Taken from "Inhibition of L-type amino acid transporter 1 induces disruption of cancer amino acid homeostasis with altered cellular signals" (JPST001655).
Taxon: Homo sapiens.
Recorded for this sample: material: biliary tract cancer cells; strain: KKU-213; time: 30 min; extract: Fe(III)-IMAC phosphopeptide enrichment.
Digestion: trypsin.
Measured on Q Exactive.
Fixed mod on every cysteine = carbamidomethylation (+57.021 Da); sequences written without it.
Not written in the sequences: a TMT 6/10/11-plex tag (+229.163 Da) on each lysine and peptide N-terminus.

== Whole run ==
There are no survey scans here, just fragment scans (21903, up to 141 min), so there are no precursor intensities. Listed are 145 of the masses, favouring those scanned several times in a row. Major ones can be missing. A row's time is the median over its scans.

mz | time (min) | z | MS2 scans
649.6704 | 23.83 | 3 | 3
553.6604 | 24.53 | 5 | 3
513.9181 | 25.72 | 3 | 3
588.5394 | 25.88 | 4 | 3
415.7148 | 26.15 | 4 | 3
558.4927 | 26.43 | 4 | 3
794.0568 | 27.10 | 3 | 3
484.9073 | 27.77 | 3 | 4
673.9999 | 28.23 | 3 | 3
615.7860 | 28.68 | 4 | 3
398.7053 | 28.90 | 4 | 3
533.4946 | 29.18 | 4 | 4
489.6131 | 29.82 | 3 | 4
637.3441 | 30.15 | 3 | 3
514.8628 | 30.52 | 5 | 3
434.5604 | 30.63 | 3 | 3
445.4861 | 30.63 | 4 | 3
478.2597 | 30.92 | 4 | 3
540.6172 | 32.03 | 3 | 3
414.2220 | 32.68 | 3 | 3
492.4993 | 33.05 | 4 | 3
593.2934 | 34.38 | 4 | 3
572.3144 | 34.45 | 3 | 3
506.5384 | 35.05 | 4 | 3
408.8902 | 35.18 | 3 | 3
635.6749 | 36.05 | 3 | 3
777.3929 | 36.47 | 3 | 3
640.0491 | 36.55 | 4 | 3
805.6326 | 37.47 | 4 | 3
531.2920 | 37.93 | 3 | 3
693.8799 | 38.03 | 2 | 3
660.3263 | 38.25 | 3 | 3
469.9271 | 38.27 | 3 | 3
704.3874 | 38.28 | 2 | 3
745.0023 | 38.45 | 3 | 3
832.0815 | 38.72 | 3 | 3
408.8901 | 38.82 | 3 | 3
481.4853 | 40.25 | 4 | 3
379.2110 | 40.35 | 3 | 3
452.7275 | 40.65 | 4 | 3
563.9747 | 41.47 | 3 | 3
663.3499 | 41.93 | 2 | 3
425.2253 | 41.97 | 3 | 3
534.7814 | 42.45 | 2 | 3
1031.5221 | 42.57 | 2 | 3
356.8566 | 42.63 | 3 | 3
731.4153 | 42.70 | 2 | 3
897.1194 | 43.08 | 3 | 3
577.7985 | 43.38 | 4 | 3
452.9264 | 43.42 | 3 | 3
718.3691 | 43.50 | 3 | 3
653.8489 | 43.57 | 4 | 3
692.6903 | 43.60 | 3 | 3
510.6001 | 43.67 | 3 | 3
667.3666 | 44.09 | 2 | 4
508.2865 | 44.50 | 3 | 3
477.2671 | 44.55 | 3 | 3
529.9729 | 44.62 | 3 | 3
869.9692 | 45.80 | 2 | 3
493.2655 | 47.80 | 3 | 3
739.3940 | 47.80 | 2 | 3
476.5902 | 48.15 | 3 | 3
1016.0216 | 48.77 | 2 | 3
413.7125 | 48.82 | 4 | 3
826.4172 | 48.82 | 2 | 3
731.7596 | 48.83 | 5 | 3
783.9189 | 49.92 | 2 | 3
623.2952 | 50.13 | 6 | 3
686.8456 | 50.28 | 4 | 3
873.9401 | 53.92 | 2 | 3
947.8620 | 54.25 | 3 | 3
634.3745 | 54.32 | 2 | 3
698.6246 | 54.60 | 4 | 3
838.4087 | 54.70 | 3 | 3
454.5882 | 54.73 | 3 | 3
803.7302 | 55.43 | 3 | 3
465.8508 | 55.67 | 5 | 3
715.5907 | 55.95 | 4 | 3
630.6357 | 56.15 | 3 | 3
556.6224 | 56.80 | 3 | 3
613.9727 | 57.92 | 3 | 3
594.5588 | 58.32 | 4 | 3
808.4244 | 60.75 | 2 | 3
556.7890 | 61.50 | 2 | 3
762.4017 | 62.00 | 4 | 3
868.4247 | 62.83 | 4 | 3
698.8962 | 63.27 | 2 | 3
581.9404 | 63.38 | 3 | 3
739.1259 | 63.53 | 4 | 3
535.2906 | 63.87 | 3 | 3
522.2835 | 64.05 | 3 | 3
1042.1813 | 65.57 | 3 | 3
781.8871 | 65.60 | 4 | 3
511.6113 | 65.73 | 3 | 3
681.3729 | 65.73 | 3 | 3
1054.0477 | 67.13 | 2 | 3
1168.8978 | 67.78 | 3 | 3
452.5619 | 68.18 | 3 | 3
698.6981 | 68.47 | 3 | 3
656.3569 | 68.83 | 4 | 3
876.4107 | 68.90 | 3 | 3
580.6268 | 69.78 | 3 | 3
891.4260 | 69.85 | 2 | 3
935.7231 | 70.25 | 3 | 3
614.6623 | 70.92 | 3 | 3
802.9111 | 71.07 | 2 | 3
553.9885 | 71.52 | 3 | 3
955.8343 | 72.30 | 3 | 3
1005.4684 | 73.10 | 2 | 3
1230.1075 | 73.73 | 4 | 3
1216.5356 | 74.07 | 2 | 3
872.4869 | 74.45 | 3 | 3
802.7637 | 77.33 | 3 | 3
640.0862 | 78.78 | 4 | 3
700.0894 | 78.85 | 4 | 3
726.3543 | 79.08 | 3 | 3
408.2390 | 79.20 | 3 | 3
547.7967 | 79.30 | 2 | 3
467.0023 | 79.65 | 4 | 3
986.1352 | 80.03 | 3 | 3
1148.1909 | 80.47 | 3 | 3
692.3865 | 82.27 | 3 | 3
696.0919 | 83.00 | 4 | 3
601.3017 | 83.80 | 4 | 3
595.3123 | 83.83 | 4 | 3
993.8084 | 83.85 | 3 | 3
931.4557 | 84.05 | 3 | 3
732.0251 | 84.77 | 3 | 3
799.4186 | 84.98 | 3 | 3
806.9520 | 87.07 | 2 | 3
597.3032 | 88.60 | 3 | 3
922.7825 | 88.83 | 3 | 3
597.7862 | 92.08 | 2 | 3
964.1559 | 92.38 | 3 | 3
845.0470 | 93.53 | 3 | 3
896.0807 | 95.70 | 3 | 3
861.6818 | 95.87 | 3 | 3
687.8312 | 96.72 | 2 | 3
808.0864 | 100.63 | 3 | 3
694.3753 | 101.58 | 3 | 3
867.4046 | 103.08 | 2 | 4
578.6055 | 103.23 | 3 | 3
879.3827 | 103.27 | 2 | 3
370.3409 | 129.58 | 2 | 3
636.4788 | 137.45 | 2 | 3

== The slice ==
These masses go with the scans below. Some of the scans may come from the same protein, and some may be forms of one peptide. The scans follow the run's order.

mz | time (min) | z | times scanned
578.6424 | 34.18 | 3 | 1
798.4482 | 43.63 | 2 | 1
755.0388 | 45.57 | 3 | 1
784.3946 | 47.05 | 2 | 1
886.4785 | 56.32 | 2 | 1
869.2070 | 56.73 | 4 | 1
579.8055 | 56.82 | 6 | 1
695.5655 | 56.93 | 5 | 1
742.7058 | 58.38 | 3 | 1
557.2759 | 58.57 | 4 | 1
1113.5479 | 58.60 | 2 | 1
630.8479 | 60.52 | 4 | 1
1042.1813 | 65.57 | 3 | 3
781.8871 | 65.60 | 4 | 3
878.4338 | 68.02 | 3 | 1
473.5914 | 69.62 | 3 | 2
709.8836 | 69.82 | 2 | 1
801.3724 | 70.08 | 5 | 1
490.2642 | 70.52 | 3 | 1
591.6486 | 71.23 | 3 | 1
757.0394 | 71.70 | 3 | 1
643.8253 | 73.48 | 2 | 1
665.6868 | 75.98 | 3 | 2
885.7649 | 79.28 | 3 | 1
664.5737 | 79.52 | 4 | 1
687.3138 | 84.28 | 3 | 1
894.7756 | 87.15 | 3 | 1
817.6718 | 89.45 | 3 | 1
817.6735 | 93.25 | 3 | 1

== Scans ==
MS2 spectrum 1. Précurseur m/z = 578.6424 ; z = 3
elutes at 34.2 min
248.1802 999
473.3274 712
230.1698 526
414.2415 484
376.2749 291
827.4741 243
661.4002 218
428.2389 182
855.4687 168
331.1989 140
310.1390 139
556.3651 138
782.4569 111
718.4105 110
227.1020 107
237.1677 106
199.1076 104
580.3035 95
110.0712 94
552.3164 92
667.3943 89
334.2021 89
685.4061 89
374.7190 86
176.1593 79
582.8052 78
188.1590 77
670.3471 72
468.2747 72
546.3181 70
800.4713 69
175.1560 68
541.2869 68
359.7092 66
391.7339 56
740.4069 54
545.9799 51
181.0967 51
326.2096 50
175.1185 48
Interpreted peaks: no assignments
Putative peptide: not identified

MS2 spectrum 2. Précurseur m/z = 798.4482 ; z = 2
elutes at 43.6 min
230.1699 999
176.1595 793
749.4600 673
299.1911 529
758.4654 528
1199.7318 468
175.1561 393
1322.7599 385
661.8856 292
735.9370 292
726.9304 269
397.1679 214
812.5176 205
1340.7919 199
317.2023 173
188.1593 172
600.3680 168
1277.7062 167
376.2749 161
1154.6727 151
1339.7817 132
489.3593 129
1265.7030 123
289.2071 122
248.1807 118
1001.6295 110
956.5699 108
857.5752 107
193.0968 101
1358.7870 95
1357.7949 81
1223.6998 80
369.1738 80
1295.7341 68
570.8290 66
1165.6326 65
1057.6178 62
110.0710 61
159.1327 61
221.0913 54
Interpreted peaks: 376.27 -> y1 | 600.37 -> y3 | 1199.73 -> y6 | 397.17 -> b1 | 369.17 -> a1 | 749.46 -> prec-H3PO4++ | 110.07 -> immonium H | 230.17 -> tag ion
Putative peptide: S(+79.97)KQNHSK
Match probability: 0.25

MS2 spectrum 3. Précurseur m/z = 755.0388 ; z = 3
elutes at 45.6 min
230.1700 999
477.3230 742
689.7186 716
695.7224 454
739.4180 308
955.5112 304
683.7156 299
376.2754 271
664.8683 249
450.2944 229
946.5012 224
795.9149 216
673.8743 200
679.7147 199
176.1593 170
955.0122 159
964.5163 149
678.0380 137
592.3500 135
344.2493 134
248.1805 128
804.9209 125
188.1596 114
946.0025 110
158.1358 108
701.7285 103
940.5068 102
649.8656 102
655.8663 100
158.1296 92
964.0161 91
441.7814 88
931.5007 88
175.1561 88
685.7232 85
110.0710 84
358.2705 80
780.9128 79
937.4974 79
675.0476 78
Interpreted peaks: 376.28 -> y1 | 477.32 -> y2 | 592.35 -> y3 | 739.42 -> y4 | 450.29 -> b4-H3PO4++ | 358.27 -> a1 | 230.17 -> tag ion
Putative peptide: RKSS(+79.97)TS(+79.97)GSDFDTK
Match probability: 0.25
Next best: RKSS(+79.97)TSGS(+79.97)DFDTK (0.25); RKSS(+79.97)T(+79.97)SGSDFDTK (0.15); RKS(+79.97)STS(+79.97)GSDFDTK (0.10)

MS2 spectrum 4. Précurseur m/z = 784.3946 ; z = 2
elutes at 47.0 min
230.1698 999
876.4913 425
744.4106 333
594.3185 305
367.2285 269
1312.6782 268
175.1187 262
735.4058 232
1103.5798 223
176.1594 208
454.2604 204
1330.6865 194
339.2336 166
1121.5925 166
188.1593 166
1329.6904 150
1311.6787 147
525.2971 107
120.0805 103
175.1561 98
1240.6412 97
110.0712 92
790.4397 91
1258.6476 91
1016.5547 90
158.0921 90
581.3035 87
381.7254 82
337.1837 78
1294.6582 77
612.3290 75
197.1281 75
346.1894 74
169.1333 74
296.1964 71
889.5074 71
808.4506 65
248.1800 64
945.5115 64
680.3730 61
Interpreted peaks: 175.12 -> y1 | 581.30 -> y5 | 680.37 -> y6 | 876.49 -> y8 | 367.23 -> b1 | 454.26 -> b2 | 525.30 -> b3 | 158.09 -> y1-NH3 | 945.51 -> y9-H3PO4 | 1016.55 -> y10-H3PO4 | 1103.58 -> y11-H3PO4 | 594.32 -> b4-H3PO4 | 790.44 -> b6-H3PO4 | 889.51 -> b7-H3PO4 | 339.23 -> a1 | 735.41 -> prec-H3PO4++ | 169.13 -> internal PV-CO | 197.13 -> internal PV | 296.20 -> internal PVV | 110.07 -> immonium H | 120.08 -> immonium F | 230.17 -> tag ion
Putative peptide: HSAS(+79.97)PVVFTSAR
Match probability: 0.99

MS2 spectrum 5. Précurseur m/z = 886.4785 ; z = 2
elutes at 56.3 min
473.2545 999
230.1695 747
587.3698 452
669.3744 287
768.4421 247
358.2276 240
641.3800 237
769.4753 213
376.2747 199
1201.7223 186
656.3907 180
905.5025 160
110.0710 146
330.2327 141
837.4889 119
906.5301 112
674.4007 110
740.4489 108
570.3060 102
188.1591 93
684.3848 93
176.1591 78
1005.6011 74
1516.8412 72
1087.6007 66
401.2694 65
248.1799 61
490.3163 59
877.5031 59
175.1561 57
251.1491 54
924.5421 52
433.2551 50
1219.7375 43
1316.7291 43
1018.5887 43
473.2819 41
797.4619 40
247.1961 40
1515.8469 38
Interpreted peaks: 376.27 -> y1 | 490.32 -> y2 | 587.37 -> y3 | 358.23 -> b1 | 473.25 -> b2 | 570.31 -> b3 | 669.37 -> b4 | 768.44 -> b5 | 905.50 -> b6 | 1018.59 -> b7 | 656.39 -> y4-H3PO4 | 769.48 -> y5-H3PO4 | 906.53 -> y6-H3PO4 | 1005.60 -> y7-H3PO4 | 1201.72 -> y9-H3PO4 | 1087.60 -> b8-H3PO4 | 330.23 -> a1 | 641.38 -> a4 | 740.45 -> a5 | 877.50 -> a6 | 837.49 -> prec-H3PO4++ | 251.15 -> internal HL | 433.26 -> internal PVVH | 110.07 -> immonium H | 230.17 -> tag ion
Putative peptide: QDPVVHLS(+79.97)PNK
Match probability: 0.99

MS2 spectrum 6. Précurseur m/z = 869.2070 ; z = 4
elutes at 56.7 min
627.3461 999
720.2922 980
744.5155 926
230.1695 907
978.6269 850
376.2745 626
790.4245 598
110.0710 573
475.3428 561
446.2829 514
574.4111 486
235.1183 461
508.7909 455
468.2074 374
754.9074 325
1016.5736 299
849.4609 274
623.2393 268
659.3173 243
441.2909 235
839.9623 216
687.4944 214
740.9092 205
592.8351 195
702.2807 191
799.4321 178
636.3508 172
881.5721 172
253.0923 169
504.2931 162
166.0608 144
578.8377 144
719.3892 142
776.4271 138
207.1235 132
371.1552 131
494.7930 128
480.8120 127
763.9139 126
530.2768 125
Interpreted peaks: 376.27 -> y1 | 475.34 -> y2 | 574.41 -> y3 | 687.49 -> y4 | 744.52 -> y5 | 881.57 -> y6 | 441.29 -> y6++ | 978.63 -> y7 | 849.46 -> y14++ | 530.28 -> b3 | 659.32 -> b4 | 1016.57 -> b5 | 508.79 -> b5++ | 592.84 -> b7++ | 627.35 -> b8-H3PO4++ | 719.39 -> b10-H3PO4++ | 754.91 -> b11-H3PO4++ | 790.42 -> b12-H3PO4++ | 839.96 -> b13-H3PO4++ | 207.12 -> internal PH-CO | 235.12 -> internal PH | 253.09 -> internal DH | 371.16 -> internal PGTD | 468.21 -> internal PPGTD | 504.29 -> internal PHGLV | 623.24 -> internal PGTDHD | 110.07 -> immonium H | 230.17 -> tag ion
Putative peptide: GNEEKPAS(+79.97)PSAAVPPGTDHDPHGLVVK
Match probability: 0.75
Next best: GNEEKPASPS(+79.97)AAVPPGTDHDPHGLVVK (0.25)

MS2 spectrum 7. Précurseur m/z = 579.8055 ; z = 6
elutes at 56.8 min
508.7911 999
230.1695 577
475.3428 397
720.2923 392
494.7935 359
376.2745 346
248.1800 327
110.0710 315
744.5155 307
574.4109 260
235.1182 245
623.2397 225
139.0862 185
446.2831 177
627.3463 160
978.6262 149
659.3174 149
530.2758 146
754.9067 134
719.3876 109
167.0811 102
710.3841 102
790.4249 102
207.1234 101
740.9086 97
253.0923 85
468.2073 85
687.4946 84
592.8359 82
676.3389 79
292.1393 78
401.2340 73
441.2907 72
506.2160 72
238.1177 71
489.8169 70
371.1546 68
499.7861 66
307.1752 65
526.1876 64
Interpreted peaks: 376.27 -> y1 | 475.34 -> y2 | 574.41 -> y3 | 687.49 -> y4 | 744.52 -> y5 | 441.29 -> y6++ | 978.63 -> y7 | 489.82 -> y7++ | 401.23 -> b2 | 530.28 -> b3 | 659.32 -> b4 | 508.79 -> b5++ | 592.84 -> b7++ | 676.34 -> b8++ | 499.79 -> b5-H2O++ | 627.35 -> b8-H3PO4++ | 719.39 -> b10-H3PO4++ | 754.91 -> b11-H3PO4++ | 790.42 -> b12-H3PO4++ | 207.12 -> internal PH-CO | 235.12 -> internal PH | 253.09 -> internal DH | 292.14 -> internal PHG | 371.15 -> internal PGTD | 468.21 -> internal PPGTD | 623.24 -> internal PGTDHD | 110.07 -> immonium H | 230.17 -> tag ion
Putative peptide: GNEEKPAS(+79.97)PSAAVPPGTDHDPHGLVVK
Match probability: 0.98

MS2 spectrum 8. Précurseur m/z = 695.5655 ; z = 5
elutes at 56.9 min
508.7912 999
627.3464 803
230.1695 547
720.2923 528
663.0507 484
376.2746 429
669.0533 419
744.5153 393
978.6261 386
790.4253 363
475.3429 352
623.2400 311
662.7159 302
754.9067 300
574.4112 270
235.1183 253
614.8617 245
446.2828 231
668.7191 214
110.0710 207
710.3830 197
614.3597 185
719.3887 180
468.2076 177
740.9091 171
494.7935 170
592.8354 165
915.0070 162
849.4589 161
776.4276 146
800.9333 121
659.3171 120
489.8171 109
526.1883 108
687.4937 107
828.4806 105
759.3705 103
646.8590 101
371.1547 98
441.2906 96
Same neutral mass as scan 7, in a different charge state and at about the same time. The peaks in common include scan 7's y1, y2, y3, y4, y5, y6++, y7 and y7++.
Interpreted peaks: 376.27 -> y1 | 475.34 -> y2 | 574.41 -> y3 | 687.49 -> y4 | 744.52 -> y5 | 441.29 -> y6++ | 978.63 -> y7 | 489.82 -> y7++ | 800.93 -> y13++ | 849.46 -> y14++ | 659.32 -> b4 | 508.79 -> b5++ | 592.84 -> b7++ | 627.35 -> b8-H3PO4++ | 719.39 -> b10-H3PO4++ | 759.37 -> b10-H2O++ | 754.91 -> b11-H3PO4++ | 790.43 -> b12-H3PO4++ | 235.12 -> internal PH | 371.15 -> internal PGTD | 468.21 -> internal PPGTD | 623.24 -> internal PGTDHD | 110.07 -> immonium H | 230.17 -> tag ion
Putative peptide: GNEEKPAS(+79.97)PSAAVPPGTDHDPHGLVVK
Match probability: 0.95

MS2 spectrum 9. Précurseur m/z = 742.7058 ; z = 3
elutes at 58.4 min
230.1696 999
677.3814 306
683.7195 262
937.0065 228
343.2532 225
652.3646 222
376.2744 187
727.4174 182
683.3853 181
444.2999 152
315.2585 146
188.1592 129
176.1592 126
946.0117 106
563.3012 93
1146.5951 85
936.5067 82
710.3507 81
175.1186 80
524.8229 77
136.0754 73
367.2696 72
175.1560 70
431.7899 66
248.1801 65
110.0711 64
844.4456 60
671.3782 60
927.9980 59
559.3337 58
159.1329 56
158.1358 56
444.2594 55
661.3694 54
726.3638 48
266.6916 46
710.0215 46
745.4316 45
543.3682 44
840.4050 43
Interpreted peaks: 376.27 -> y1 | 367.27 -> y2++ | 431.79 -> y3++ | 524.82 -> y5++ | 343.25 -> b1 | 444.30 -> b2 | 543.37 -> b3 | 559.33 -> y6-H3PO4++ | 652.36 -> y8-H3PO4++ | 727.42 -> b5-H3PO4 | 315.26 -> a1 | 230.17 -> tag ion
Putative peptide: LTVS(+79.97)DGES(+79.97)GEEKK
Match probability: 0.90

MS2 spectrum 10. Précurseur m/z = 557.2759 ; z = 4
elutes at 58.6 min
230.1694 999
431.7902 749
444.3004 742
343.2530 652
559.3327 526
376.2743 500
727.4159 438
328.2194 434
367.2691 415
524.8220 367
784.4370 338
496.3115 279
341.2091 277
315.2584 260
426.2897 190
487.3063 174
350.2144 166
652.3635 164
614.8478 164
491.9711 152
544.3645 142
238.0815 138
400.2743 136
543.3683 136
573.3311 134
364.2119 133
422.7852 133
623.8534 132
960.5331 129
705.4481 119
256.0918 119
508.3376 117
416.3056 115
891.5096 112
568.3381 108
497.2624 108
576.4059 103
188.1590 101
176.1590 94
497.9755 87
Same neutral mass as scan 9, at another charge and at about the same time. Recurring here: scan 9's b1, b2, b3, y1, y2++, y3++ and y5++.
Interpreted peaks: 376.27 -> y1 | 367.27 -> y2++ | 431.79 -> y3++ | 496.31 -> y4++ | 524.82 -> y5++ | 350.21 -> y5+++ | 343.25 -> b1 | 444.30 -> b2 | 543.37 -> b3 | 422.79 -> y3-H2O++ | 487.31 -> y4-H2O++ | 559.33 -> y6-H3PO4++ | 623.85 -> y7-H3PO4++ | 652.36 -> y8-H3PO4++ | 426.29 -> b2-H2O | 727.42 -> b5-H3PO4 | 784.44 -> b6-H3PO4 | 315.26 -> a1 | 416.31 -> a2 | 230.17 -> tag ion
Putative peptide: LTVS(+79.97)DGES(+79.97)GEEKK
Match probability: 0.99

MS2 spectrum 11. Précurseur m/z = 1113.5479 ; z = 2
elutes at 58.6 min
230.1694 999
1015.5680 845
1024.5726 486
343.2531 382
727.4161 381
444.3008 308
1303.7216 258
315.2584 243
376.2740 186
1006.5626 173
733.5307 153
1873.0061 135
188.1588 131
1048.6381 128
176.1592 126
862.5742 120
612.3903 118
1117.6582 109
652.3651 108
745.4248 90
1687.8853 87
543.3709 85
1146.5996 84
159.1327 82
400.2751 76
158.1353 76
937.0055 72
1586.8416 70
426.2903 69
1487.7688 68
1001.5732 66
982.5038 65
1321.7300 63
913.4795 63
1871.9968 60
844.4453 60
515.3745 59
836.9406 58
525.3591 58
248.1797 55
Same neutral mass as scan 10, in a different charge state and at about the same time. Shared peaks include scan 10's b1, b2, b3 and y1.
Interpreted peaks: 376.27 -> y1 | 733.53 -> y2 | 862.57 -> y3 | 1048.64 -> y5 | 343.25 -> b1 | 444.30 -> b2 | 543.37 -> b3 | 1117.66 -> y6-H3PO4 | 1303.72 -> y8-H3PO4 | 652.37 -> y8-H3PO4++ | 426.29 -> b2-H2O | 525.36 -> b3-H2O | 612.39 -> b4-H3PO4 | 727.42 -> b5-H3PO4 | 913.48 -> b7-H3PO4 | 315.26 -> a1 | 515.37 -> a3 | 230.17 -> tag ion
Putative peptide: LTVS(+79.97)DGES(+79.97)GEEKK
Match probability: 0.99

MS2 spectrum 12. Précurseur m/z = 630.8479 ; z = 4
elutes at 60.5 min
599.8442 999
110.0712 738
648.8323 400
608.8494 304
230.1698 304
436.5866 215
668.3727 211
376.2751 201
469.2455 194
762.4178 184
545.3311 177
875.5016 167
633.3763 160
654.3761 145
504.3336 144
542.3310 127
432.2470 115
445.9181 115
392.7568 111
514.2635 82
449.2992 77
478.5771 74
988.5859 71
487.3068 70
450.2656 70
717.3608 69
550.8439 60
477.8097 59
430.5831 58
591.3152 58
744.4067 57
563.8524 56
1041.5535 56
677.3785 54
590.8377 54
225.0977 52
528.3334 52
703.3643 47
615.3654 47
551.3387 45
Interpreted peaks: 376.28 -> y1 | 504.33 -> y2 | 633.38 -> y3 | 762.42 -> y4 | 875.50 -> y5 | 988.59 -> y6 | 591.32 -> b6++ | 648.83 -> b7++ | 717.36 -> b8++ | 478.58 -> b8+++ | 487.31 -> y2-NH3 | 615.37 -> y3-H2O | 744.41 -> y4-H2O | 392.76 -> b3-H3PO4++ | 449.30 -> b4-H3PO4++ | 477.81 -> b5-H3PO4++ | 542.33 -> b6-H3PO4++ | 599.84 -> b7-H3PO4++ | 668.37 -> b8-H3PO4++ | 110.07 -> immonium H | 230.17 -> tag ion
Putative peptide: KQS(+79.97)LGEDHVILEEQK
Match probability: 0.99

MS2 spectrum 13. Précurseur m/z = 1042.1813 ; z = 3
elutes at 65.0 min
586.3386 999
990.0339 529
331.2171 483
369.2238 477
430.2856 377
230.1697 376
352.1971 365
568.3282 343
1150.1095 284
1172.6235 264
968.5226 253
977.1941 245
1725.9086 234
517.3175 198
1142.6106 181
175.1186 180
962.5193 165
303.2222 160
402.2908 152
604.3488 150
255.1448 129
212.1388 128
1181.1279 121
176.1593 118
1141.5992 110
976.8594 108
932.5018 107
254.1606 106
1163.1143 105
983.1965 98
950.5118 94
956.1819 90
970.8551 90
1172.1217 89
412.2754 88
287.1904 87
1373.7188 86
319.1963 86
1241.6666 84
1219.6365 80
Interpreted peaks: 175.12 -> y1 | 369.22 -> y3 | 1142.61 -> y11 | 1725.91 -> y18 | 990.03 -> y20++ | 331.22 -> b1 | 430.29 -> b2 | 517.32 -> b3 | 254.16 -> y2-H2O | 255.14 -> y2-NH3 | 352.20 -> y3-NH3 | 932.50 -> y19-H2O++ | 1172.12 -> y24-H3PO4++ | 412.28 -> b2-H2O | 586.34 -> b4-H3PO4 | 303.22 -> a1 | 402.29 -> a2 | 230.17 -> tag ion
Putative peptide: TVSS(+79.97)PPTS(+79.97)PRPGSAATVSASTSNIIPPR
Match probability: 0.65
Next best: TVSSPPT(+79.97)S(+79.97)PRPGSAATVSASTSNIIPPR (0.15)

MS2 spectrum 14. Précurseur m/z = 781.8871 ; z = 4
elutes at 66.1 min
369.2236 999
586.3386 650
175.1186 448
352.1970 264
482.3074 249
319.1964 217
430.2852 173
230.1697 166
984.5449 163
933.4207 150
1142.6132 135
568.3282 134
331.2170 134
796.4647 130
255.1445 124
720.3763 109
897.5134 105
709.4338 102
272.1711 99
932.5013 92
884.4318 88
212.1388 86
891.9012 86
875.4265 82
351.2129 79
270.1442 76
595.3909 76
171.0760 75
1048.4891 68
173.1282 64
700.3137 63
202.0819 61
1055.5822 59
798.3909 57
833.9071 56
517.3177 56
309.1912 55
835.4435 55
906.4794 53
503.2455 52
Interpreted peaks: 175.12 -> y1 | 272.17 -> y2 | 369.22 -> y3 | 482.31 -> y4 | 595.39 -> y5 | 709.43 -> y6 | 796.46 -> y7 | 897.51 -> y8 | 984.54 -> y9 | 1055.58 -> y10 | 1142.61 -> y11 | 331.22 -> b1 | 430.29 -> b2 | 517.32 -> b3 | 700.31 -> b10++ | 891.90 -> b15++ | 255.14 -> y2-NH3 | 351.21 -> y3-H2O | 352.20 -> y3-NH3 | 932.50 -> y19-H2O++ | 586.34 -> b4-H3PO4 | 1048.49 -> b8-H3PO4 | 933.42 -> b16-H2O++ | 202.08 -> internal SN | 230.17 -> tag ion
Putative peptide: TVSS(+79.97)PPTS(+79.97)PRPGSAATVSASTSNIIPPR
Match probability: 0.80
Next best: TVSS(+79.97)PPT(+79.97)SPRPGSAATVSASTSNIIPPR (0.10)

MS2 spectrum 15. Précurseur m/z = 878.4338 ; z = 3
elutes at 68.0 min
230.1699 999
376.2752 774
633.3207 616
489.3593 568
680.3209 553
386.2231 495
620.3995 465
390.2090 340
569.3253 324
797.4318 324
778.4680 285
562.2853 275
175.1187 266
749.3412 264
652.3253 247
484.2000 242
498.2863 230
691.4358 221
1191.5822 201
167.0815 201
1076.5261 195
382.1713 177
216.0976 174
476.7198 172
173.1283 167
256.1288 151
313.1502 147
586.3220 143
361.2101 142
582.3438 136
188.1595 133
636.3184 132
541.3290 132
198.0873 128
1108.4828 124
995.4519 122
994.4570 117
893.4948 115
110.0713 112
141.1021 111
Interpreted peaks: 376.28 -> y1 | 489.36 -> y2 | 620.40 -> y3 | 691.44 -> y4 | 778.47 -> y5 | 893.49 -> y6 | 484.20 -> b2 | 680.32 -> b4 | 1191.58 -> y9-NH3 | 386.22 -> b2-H3PO4 | 582.34 -> b4-H3PO4 | 749.34 -> b5-H2O | 797.43 -> b6-H3PO4 | 1108.48 -> b9-H2O | 652.33 -> a4 | 198.09 -> internal SQ-H2O | 216.10 -> internal SQ | 230.17 -> tag ion
Putative peptide: SS(+79.97)PVSQGSSVSLNSNDSAMLK
Match probability: 0.75
Next best: S(+79.97)SPVSQGSSVSLNSNDSAMLK (0.15)

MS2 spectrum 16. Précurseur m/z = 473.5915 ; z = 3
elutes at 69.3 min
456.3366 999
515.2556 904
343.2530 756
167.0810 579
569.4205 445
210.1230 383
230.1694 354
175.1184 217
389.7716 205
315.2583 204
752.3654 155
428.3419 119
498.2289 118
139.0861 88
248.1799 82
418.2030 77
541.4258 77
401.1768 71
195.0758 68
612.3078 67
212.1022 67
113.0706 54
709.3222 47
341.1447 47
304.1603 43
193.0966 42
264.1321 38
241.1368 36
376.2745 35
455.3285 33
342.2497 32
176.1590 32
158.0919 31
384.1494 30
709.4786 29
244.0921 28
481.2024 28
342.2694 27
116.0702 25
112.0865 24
Interpreted peaks: 175.12 -> y1 | 304.16 -> y2 | 418.20 -> y3 | 515.26 -> y4 | 612.31 -> y5 | 343.25 -> b1 | 456.34 -> b2 | 569.42 -> b3 | 158.09 -> y1-NH3 | 401.18 -> y3-NH3 | 498.23 -> y4-NH3 | 752.37 -> y7-H3PO4 | 709.48 -> b5-H3PO4 | 315.26 -> a1 | 428.34 -> a2 | 541.43 -> a3 | 212.10 -> internal PN | 244.09 -> internal NE | 341.14 -> internal PNE | 112.09 -> immonium R-NH3 | 230.17 -> tag ion
Putative peptide: LLLAS(+79.97)PPNER
Match probability: 0.99

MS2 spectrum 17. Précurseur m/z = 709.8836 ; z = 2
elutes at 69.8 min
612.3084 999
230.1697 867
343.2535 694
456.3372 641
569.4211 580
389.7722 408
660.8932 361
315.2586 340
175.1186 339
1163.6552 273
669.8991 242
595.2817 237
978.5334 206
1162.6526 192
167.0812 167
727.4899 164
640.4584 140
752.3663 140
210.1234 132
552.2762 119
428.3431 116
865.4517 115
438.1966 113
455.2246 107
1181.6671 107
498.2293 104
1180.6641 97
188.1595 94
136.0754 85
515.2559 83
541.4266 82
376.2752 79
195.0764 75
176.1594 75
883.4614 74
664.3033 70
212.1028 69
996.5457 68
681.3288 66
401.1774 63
The same neutral mass as scan 16, in a different charge state and at about the same time. Shared peaks include scan 16's b1, b2, b3, y1, y4 and y5.
Interpreted peaks: 175.12 -> y1 | 515.26 -> y4 | 612.31 -> y5 | 343.25 -> b1 | 456.34 -> b2 | 569.42 -> b3 | 640.46 -> b4 | 401.18 -> y3-NH3 | 498.23 -> y4-NH3 | 595.28 -> y5-NH3 | 681.33 -> y6-H3PO4 | 752.37 -> y7-H3PO4 | 865.45 -> y8-H3PO4 | 978.53 -> y9-H3PO4 | 315.26 -> a1 | 428.34 -> a2 | 541.43 -> a3 | 660.89 -> prec-H3PO4++ | 212.10 -> internal PN | 438.20 -> internal PPNE | 230.17 -> tag ion
Putative peptide: LLLAS(+79.97)PPNER
Match probability: 0.99

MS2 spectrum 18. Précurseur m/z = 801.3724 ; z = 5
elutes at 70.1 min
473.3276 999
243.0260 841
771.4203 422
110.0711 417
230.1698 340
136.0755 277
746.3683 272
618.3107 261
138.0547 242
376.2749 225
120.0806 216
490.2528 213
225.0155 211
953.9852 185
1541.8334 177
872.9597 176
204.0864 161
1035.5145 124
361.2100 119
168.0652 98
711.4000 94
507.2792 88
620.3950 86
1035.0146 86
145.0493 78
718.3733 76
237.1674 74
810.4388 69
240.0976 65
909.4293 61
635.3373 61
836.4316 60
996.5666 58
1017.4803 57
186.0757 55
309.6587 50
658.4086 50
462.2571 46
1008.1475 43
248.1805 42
Interpreted peaks: 376.27 -> y1 | 473.33 -> y2 | 237.17 -> y2++ | 620.40 -> y3 | 361.21 -> b1 | 490.25 -> b2 | 618.31 -> b3 | 746.37 -> b4 | 909.43 -> b5 | 507.28 -> y6-NH3++ | 462.26 -> a2 | 718.37 -> a4 | 110.07 -> immonium H | 120.08 -> immonium F | 136.08 -> immonium Y | 230.17 -> tag ion
Putative peptide: MEQQYES(+79.97)S(+79.97)SDGTEKLPEREEICHFPK at M+1
Match probability: 0.20
Next best: MEQQYES(+79.97)SS(+79.97)DGTEKLPEREEICHFPK at M+1 (0.20); MEQQYESS(+79.97)S(+79.97)DGTEKLPEREEICHFPK at M+1 (0.15); MEQQYES(+79.97)SSDGT(+79.97)EKLPEREEICHFPK at M+1 (0.15)

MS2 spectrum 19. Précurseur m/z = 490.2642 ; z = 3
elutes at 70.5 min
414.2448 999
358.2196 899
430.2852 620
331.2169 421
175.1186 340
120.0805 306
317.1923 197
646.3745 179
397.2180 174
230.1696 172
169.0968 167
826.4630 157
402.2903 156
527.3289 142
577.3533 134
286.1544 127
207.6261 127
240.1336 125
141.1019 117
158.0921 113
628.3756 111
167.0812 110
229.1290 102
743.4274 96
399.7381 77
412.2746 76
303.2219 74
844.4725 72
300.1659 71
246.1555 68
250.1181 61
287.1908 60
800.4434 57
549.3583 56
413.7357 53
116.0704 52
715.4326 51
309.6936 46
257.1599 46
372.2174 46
Interpreted peaks: 175.12 -> y1 | 246.16 -> y2 | 317.19 -> y3 | 414.24 -> y4 | 207.63 -> y4++ | 527.33 -> y5 | 628.38 -> y6 | 331.22 -> b1 | 430.29 -> b2 | 577.35 -> b3 | 158.09 -> y1-NH3 | 229.13 -> y2-NH3 | 300.17 -> y3-NH3 | 397.22 -> y4-NH3 | 412.27 -> b2-H2O | 646.37 -> b4-H3PO4 | 743.43 -> b5-H3PO4 | 844.47 -> b6-H3PO4 | 303.22 -> a1 | 402.29 -> a2 | 549.36 -> a3 | 141.10 -> internal PA-CO | 169.10 -> internal PA | 240.13 -> internal PAA | 120.08 -> immonium F | 230.17 -> tag ion
Putative peptide: TVFS(+79.97)PTLPAAR
Match probability: 0.99

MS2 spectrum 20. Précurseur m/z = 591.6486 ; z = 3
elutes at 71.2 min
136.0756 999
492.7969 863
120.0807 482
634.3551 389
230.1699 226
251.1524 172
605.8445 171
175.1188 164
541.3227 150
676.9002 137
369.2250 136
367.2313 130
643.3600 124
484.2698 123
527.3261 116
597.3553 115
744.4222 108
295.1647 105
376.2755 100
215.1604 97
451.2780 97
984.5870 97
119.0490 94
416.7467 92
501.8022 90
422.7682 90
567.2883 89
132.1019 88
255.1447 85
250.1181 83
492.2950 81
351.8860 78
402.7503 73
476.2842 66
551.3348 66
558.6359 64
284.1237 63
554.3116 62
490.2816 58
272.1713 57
Interpreted peaks: 132.10 -> y1 | 295.16 -> y2 | 422.77 -> b3++ | 451.28 -> b4++ | 984.59 -> b5-H3PO4 | 492.80 -> b5-H3PO4++ | 541.32 -> b6-H3PO4++ | 605.84 -> b7-H3PO4++ | 634.36 -> b8-H3PO4++ | 284.12 -> internal PEG | 136.08 -> immonium Y | 230.17 -> tag ion
Putative peptide: KQEGT(+79.97)PEGLYL
Match probability: 0.99

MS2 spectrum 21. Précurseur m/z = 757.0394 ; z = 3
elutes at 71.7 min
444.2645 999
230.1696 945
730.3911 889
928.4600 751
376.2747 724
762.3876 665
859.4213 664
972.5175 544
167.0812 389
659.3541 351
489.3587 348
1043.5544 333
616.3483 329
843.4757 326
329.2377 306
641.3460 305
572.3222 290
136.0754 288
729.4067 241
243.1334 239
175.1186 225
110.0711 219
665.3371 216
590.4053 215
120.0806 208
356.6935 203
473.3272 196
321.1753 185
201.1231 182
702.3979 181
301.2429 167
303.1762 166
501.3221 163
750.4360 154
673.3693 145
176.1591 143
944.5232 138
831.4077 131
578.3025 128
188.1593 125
Interpreted peaks: no assignments
Putative peptide: no confident match

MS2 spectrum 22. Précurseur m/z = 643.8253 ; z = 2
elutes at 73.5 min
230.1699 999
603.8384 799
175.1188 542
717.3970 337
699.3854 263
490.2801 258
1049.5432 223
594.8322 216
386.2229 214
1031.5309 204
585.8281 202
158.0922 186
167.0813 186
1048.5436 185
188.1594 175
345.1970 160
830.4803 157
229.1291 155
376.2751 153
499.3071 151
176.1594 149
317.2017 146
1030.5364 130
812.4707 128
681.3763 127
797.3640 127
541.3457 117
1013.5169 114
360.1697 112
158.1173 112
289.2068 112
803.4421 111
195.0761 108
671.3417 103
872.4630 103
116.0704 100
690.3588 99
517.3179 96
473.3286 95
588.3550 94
Interpreted peaks: 175.12 -> y1 | 490.28 -> y4 | 690.36 -> y6 | 803.44 -> y7 | 317.20 -> b1 | 797.36 -> b5 | 158.09 -> y1-NH3 | 229.13 -> y2-NH3 | 360.17 -> y3-NH3 | 872.46 -> y8-H3PO4 | 386.22 -> b2-H3PO4 | 499.31 -> b3-H3PO4 | 699.39 -> b5-H3PO4 | 812.47 -> b6-H3PO4 | 289.21 -> a1 | 594.83 -> prec-H3PO4++ | 230.17 -> tag ion
Putative peptide: SS(+79.97)LAELMAR
Match probability: 0.99

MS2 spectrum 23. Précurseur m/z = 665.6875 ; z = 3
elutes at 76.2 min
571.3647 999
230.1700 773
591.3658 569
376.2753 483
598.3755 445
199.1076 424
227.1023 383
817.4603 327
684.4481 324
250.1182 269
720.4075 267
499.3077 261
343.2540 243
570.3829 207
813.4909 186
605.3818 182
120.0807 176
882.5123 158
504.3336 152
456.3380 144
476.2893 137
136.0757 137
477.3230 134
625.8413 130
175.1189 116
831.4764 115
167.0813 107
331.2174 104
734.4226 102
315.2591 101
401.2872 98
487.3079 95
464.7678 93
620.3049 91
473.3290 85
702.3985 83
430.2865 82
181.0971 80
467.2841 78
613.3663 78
Interpreted peaks: 376.28 -> y1 | 504.33 -> y2 | 591.37 -> y3 | 720.41 -> y4 | 817.46 -> y5 | 343.25 -> b1 | 456.34 -> b2 | 571.36 -> b3 | 684.45 -> b4 | 813.49 -> b5 | 487.31 -> y2-NH3 | 702.40 -> y4-H2O | 882.51 -> b6-H3PO4 | 315.26 -> a1 | 181.10 -> internal PT-H2O | 199.11 -> internal PT | 227.10 -> internal PE | 230.17 -> tag ion
Putative peptide: LIDLES(+79.97)PTPESQK
Match probability: 0.85
Next best: LIDLESPT(+79.97)PESQK (0.10)

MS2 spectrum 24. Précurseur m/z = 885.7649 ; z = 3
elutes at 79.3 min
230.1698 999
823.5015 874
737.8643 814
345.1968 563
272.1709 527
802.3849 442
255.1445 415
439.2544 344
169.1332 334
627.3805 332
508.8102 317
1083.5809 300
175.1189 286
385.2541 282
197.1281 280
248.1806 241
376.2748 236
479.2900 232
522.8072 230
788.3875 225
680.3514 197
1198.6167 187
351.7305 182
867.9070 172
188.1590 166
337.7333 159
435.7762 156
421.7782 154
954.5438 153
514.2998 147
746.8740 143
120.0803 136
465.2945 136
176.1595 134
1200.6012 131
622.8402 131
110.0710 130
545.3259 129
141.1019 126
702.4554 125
Interpreted peaks: 175.12 -> y1 | 272.17 -> y2 | 385.25 -> y3 | 514.30 -> y4 | 627.38 -> y5 | 823.50 -> y7 | 954.54 -> y8 | 1083.58 -> y9 | 1198.62 -> y10 | 345.20 -> b1 | 702.46 -> b2 | 351.73 -> b2++ | 435.78 -> b4++ | 479.29 -> b5++ | 522.81 -> b6++ | 255.14 -> y2-NH3 | 622.84 -> b8-H3PO4++ | 680.35 -> b9-H3PO4++ | 737.86 -> b10-H3PO4++ | 802.38 -> b11-H3PO4++ | 867.91 -> b12-H3PO4++ | 169.13 -> internal PV-CO | 197.13 -> internal PV | 439.25 -> internal PVLE | 230.17 -> tag ion
Putative peptide: DKPASSMS(+79.97)DDEMPVLEIPR
Match probability: 0.90
Next best: DKPASS(+79.97)MSDDEMPVLEIPR (0.05)

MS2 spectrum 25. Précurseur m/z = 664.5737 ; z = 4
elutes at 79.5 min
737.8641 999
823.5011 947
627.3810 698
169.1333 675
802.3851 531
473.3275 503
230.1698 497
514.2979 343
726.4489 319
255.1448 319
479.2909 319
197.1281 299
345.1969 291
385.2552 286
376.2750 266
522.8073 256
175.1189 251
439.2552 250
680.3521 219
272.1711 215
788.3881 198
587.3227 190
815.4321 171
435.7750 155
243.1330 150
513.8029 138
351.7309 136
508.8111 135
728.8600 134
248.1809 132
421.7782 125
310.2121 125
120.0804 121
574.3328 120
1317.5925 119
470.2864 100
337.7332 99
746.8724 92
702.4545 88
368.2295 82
Interpreted peaks: 175.12 -> y1 | 272.17 -> y2 | 385.26 -> y3 | 514.30 -> y4 | 627.38 -> y5 | 726.45 -> y6 | 823.50 -> y7 | 345.20 -> b1 | 702.45 -> b2 | 351.73 -> b2++ | 435.78 -> b4++ | 255.14 -> y2-NH3 | 368.23 -> y3-NH3 | 470.29 -> b5-H3PO4++ | 513.80 -> b6-H3PO4++ | 680.35 -> b9-H3PO4++ | 737.86 -> b10-H3PO4++ | 802.39 -> b11-H3PO4++ | 169.13 -> internal PV-CO | 197.13 -> internal PV | 243.13 -> internal LE | 310.21 -> internal PVL | 439.26 -> internal PVLE | 230.17 -> tag ion
Putative peptide: DKPAS(+79.97)SMSDDEMPVLEIPR
Match probability: 0.45
Next best: DKPASSMS(+79.97)DDEMPVLEIPR (0.30); DKPASS(+79.97)MSDDEMPVLEIPR (0.25)

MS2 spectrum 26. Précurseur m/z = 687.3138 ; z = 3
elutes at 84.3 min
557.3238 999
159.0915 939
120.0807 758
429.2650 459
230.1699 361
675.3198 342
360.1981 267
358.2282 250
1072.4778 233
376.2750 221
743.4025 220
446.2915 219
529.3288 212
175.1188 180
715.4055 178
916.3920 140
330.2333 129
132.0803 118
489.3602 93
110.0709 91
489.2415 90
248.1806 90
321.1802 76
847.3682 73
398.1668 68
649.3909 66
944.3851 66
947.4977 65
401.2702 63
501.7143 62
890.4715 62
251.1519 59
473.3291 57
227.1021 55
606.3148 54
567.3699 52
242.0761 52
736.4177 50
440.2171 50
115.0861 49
Interpreted peaks: 175.12 -> y1 | 360.20 -> y3 | 489.24 -> y4 | 675.32 -> y5 | 847.37 -> y7 | 358.23 -> b2 | 429.27 -> b3 | 557.32 -> b4 | 743.40 -> b5 | 890.47 -> b6 | 947.50 -> b7 | 916.39 -> y8-H3PO4 | 1072.48 -> y10-H3PO4 | 330.23 -> a2 | 401.27 -> a3 | 529.33 -> a4 | 715.41 -> a5 | 120.08 -> immonium F | 159.09 -> immonium W | 230.17 -> tag ion
Putative peptide: GAAQWFGVS(+79.97)GDWEGQR
Match probability: 0.99

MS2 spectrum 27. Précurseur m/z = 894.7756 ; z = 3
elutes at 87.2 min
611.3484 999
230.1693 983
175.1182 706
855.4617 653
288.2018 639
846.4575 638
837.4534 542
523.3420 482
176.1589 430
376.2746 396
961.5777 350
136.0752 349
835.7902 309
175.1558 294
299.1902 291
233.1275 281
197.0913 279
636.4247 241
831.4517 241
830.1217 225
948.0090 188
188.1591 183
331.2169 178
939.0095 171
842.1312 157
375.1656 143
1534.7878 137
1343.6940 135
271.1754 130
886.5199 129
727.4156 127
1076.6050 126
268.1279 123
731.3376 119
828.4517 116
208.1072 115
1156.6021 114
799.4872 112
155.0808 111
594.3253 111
Interpreted peaks: 175.12 -> y1 | 288.20 -> y2 | 611.35 -> y5 | 271.18 -> y2-NH3 | 594.33 -> y5-NH3 | 727.42 -> b5-H3PO4 | 230.17 -> tag ion
Putative peptide: S(+79.97)LESVLSLGPRPTGGGSS(+79.97)PPEIR
Match probability: 0.25
Next best: SLES(+79.97)VLSLGPRPTGGGSS(+79.97)PPEIR (0.15)

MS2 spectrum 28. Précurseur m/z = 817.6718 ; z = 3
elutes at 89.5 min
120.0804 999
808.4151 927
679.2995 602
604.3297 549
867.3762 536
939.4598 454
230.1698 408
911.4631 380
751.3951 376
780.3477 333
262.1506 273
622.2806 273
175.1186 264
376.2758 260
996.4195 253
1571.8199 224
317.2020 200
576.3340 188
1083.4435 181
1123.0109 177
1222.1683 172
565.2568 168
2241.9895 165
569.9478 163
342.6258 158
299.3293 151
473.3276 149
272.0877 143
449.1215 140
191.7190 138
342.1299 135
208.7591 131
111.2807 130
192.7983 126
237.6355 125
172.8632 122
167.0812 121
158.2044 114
Interpreted peaks: 175.12 -> y1 | 262.15 -> y2 | 565.26 -> y5 | 622.28 -> y6 | 679.30 -> y7 | 780.35 -> y8 | 867.38 -> y9 | 996.42 -> y10 | 1083.44 -> y11 | 317.20 -> b1 | 604.33 -> b3 | 751.40 -> b4 | 808.42 -> b5 | 939.46 -> b6 | 576.33 -> a3 | 911.46 -> a6 | 120.08 -> immonium F | 230.17 -> tag ion
Putative peptide: SWTFGMFS(+79.97)DSESTGGSSESR
Match probability: 0.85
Next best: SWTFGMFSDS(+79.97)ESTGGSSESR (0.10)

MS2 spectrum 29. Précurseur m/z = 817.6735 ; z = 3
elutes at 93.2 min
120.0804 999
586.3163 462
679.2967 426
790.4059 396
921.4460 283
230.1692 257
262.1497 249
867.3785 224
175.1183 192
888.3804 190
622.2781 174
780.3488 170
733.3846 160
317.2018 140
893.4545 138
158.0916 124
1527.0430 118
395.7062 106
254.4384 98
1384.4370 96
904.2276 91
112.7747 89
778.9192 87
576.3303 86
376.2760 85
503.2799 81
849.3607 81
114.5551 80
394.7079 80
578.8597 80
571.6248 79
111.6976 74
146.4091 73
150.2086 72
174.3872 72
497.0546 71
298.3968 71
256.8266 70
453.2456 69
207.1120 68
Same precursor as scan 28, but 4 min later. A modification may sit on another residue here, which would move the fragments between the two sites. Recurring here: that scan's b1, y1, y2, y6, y7, y8 and y9.
Interpreted peaks: 175.12 -> y1 | 262.15 -> y2 | 622.28 -> y6 | 679.30 -> y7 | 780.35 -> y8 | 867.38 -> y9 | 317.20 -> b1 | 503.28 -> b2 | 888.38 -> b5 | 158.09 -> y1-NH3 | 849.36 -> y9-H2O | 586.32 -> b3-H3PO4 | 733.38 -> b4-H3PO4 | 790.41 -> b5-H3PO4 | 921.45 -> b6-H3PO4 | 120.08 -> immonium F | 230.17 -> tag ion
Putative peptide: SWT(+79.97)FGMFSDSESTGGSSESR
Match probability: 0.99

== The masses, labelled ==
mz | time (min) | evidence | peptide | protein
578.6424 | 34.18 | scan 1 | no label | -
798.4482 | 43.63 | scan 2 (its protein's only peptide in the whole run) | S(+79.97)KQNHSK (only a guess) | RANBP10, if the peptide is right (rests on one peptide)
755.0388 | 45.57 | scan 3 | RKSS(+79.97)TS(+79.97)GSDFDTK (only a guess) | ATRX, if the peptide is right
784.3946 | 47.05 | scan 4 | HSAS(+79.97)PVVFTSAR | SIPA1L1
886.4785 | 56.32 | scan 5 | QDPVVHLS(+79.97)PNK | SIPA1L1
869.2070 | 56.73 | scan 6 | GNEEKPAS(+79.97)PSAAVPPGTDHDPHGLVVK (site uncertain) | ARHGAP29
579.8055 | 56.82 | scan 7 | GNEEKPAS(+79.97)PSAAVPPGTDHDPHGLVVK | ARHGAP29
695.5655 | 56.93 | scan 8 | GNEEKPAS(+79.97)PSAAVPPGTDHDPHGLVVK | ARHGAP29
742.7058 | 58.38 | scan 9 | LTVS(+79.97)DGES(+79.97)GEEKK | ATRX
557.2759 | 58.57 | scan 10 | LTVS(+79.97)DGES(+79.97)GEEKK | ATRX
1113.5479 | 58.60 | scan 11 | LTVS(+79.97)DGES(+79.97)GEEKK | ATRX
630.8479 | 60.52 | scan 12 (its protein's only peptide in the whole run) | KQS(+79.97)LGEDHVILEEQK | RC3H2 (rests on one peptide)
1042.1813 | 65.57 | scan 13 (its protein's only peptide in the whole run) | TVSS(+79.97)PPTS(+79.97)PRPGSAATVSASTSNIIPPR (site uncertain) | SRP72 (rests on one peptide)
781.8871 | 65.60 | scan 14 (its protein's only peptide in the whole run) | TVSS(+79.97)PPTS(+79.97)PRPGSAATVSASTSNIIPPR (site uncertain) | SRP72 (rests on one peptide)
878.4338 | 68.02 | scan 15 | SS(+79.97)PVSQGSSVSLNSNDSAMLK (site uncertain) | SIPA1L1
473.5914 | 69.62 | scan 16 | LLLAS(+79.97)PPNER | ARHGAP29
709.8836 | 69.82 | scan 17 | LLLAS(+79.97)PPNER | ARHGAP29
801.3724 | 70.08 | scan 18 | MEQQYES(+79.97)S(+79.97)SDGTEKLPEREEICHFPK at M+1 (only a guess) | ATRX, if the peptide is right
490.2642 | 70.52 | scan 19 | TVFS(+79.97)PTLPAAR | ZC3HAV1
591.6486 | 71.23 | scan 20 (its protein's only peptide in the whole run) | KQEGT(+79.97)PEGLYL | PSMC1 (rests on one peptide)
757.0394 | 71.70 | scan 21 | no label | -
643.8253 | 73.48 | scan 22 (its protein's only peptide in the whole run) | SS(+79.97)LAELMAR | WWC3 (rests on one peptide)
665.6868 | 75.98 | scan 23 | LIDLES(+79.97)PTPESQK (site uncertain) | SIPA1L1
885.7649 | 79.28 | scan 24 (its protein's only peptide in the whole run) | DKPASSMS(+79.97)DDEMPVLEIPR (site uncertain) | TRERF1 (rests on one peptide)
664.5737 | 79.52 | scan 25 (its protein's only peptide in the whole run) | DKPAS(+79.97)SMSDDEMPVLEIPR (site uncertain) | TRERF1 (rests on one peptide)
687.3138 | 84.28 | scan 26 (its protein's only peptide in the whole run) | GAAQWFGVS(+79.97)GDWEGQR | RHBDF2 (rests on one peptide)
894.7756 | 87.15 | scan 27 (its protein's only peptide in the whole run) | S(+79.97)LESVLSLGPRPTGGGSS(+79.97)PPEIR (only a guess) | TNK1, if the peptide is right (rests on one peptide)
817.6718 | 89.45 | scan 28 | SWTFGMFS(+79.97)DSESTGGSSESR (site uncertain) | ARHGAP29
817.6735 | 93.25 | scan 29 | SWT(+79.97)FGMFSDSESTGGSSESR | ARHGAP29

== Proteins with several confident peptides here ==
- Scans 4, 5, 15 and 23: 4 peptides of Signal-induced proliferation-associated 1-like protein 1 (SIPA1L1, O43166). These scans cover residues 113-133, 1263-1273, 1430-1441 and 1544-1556 of its 1804 residues.
- Scans 6, 7, 8, 16, 17, 28 and 29: 3 peptides of Rho GTPase-activating protein 29 (ARHGAP29, Q52LW3). These scans cover residues 532-551, 1025-1034 and 1178-1204 of its 1261 residues.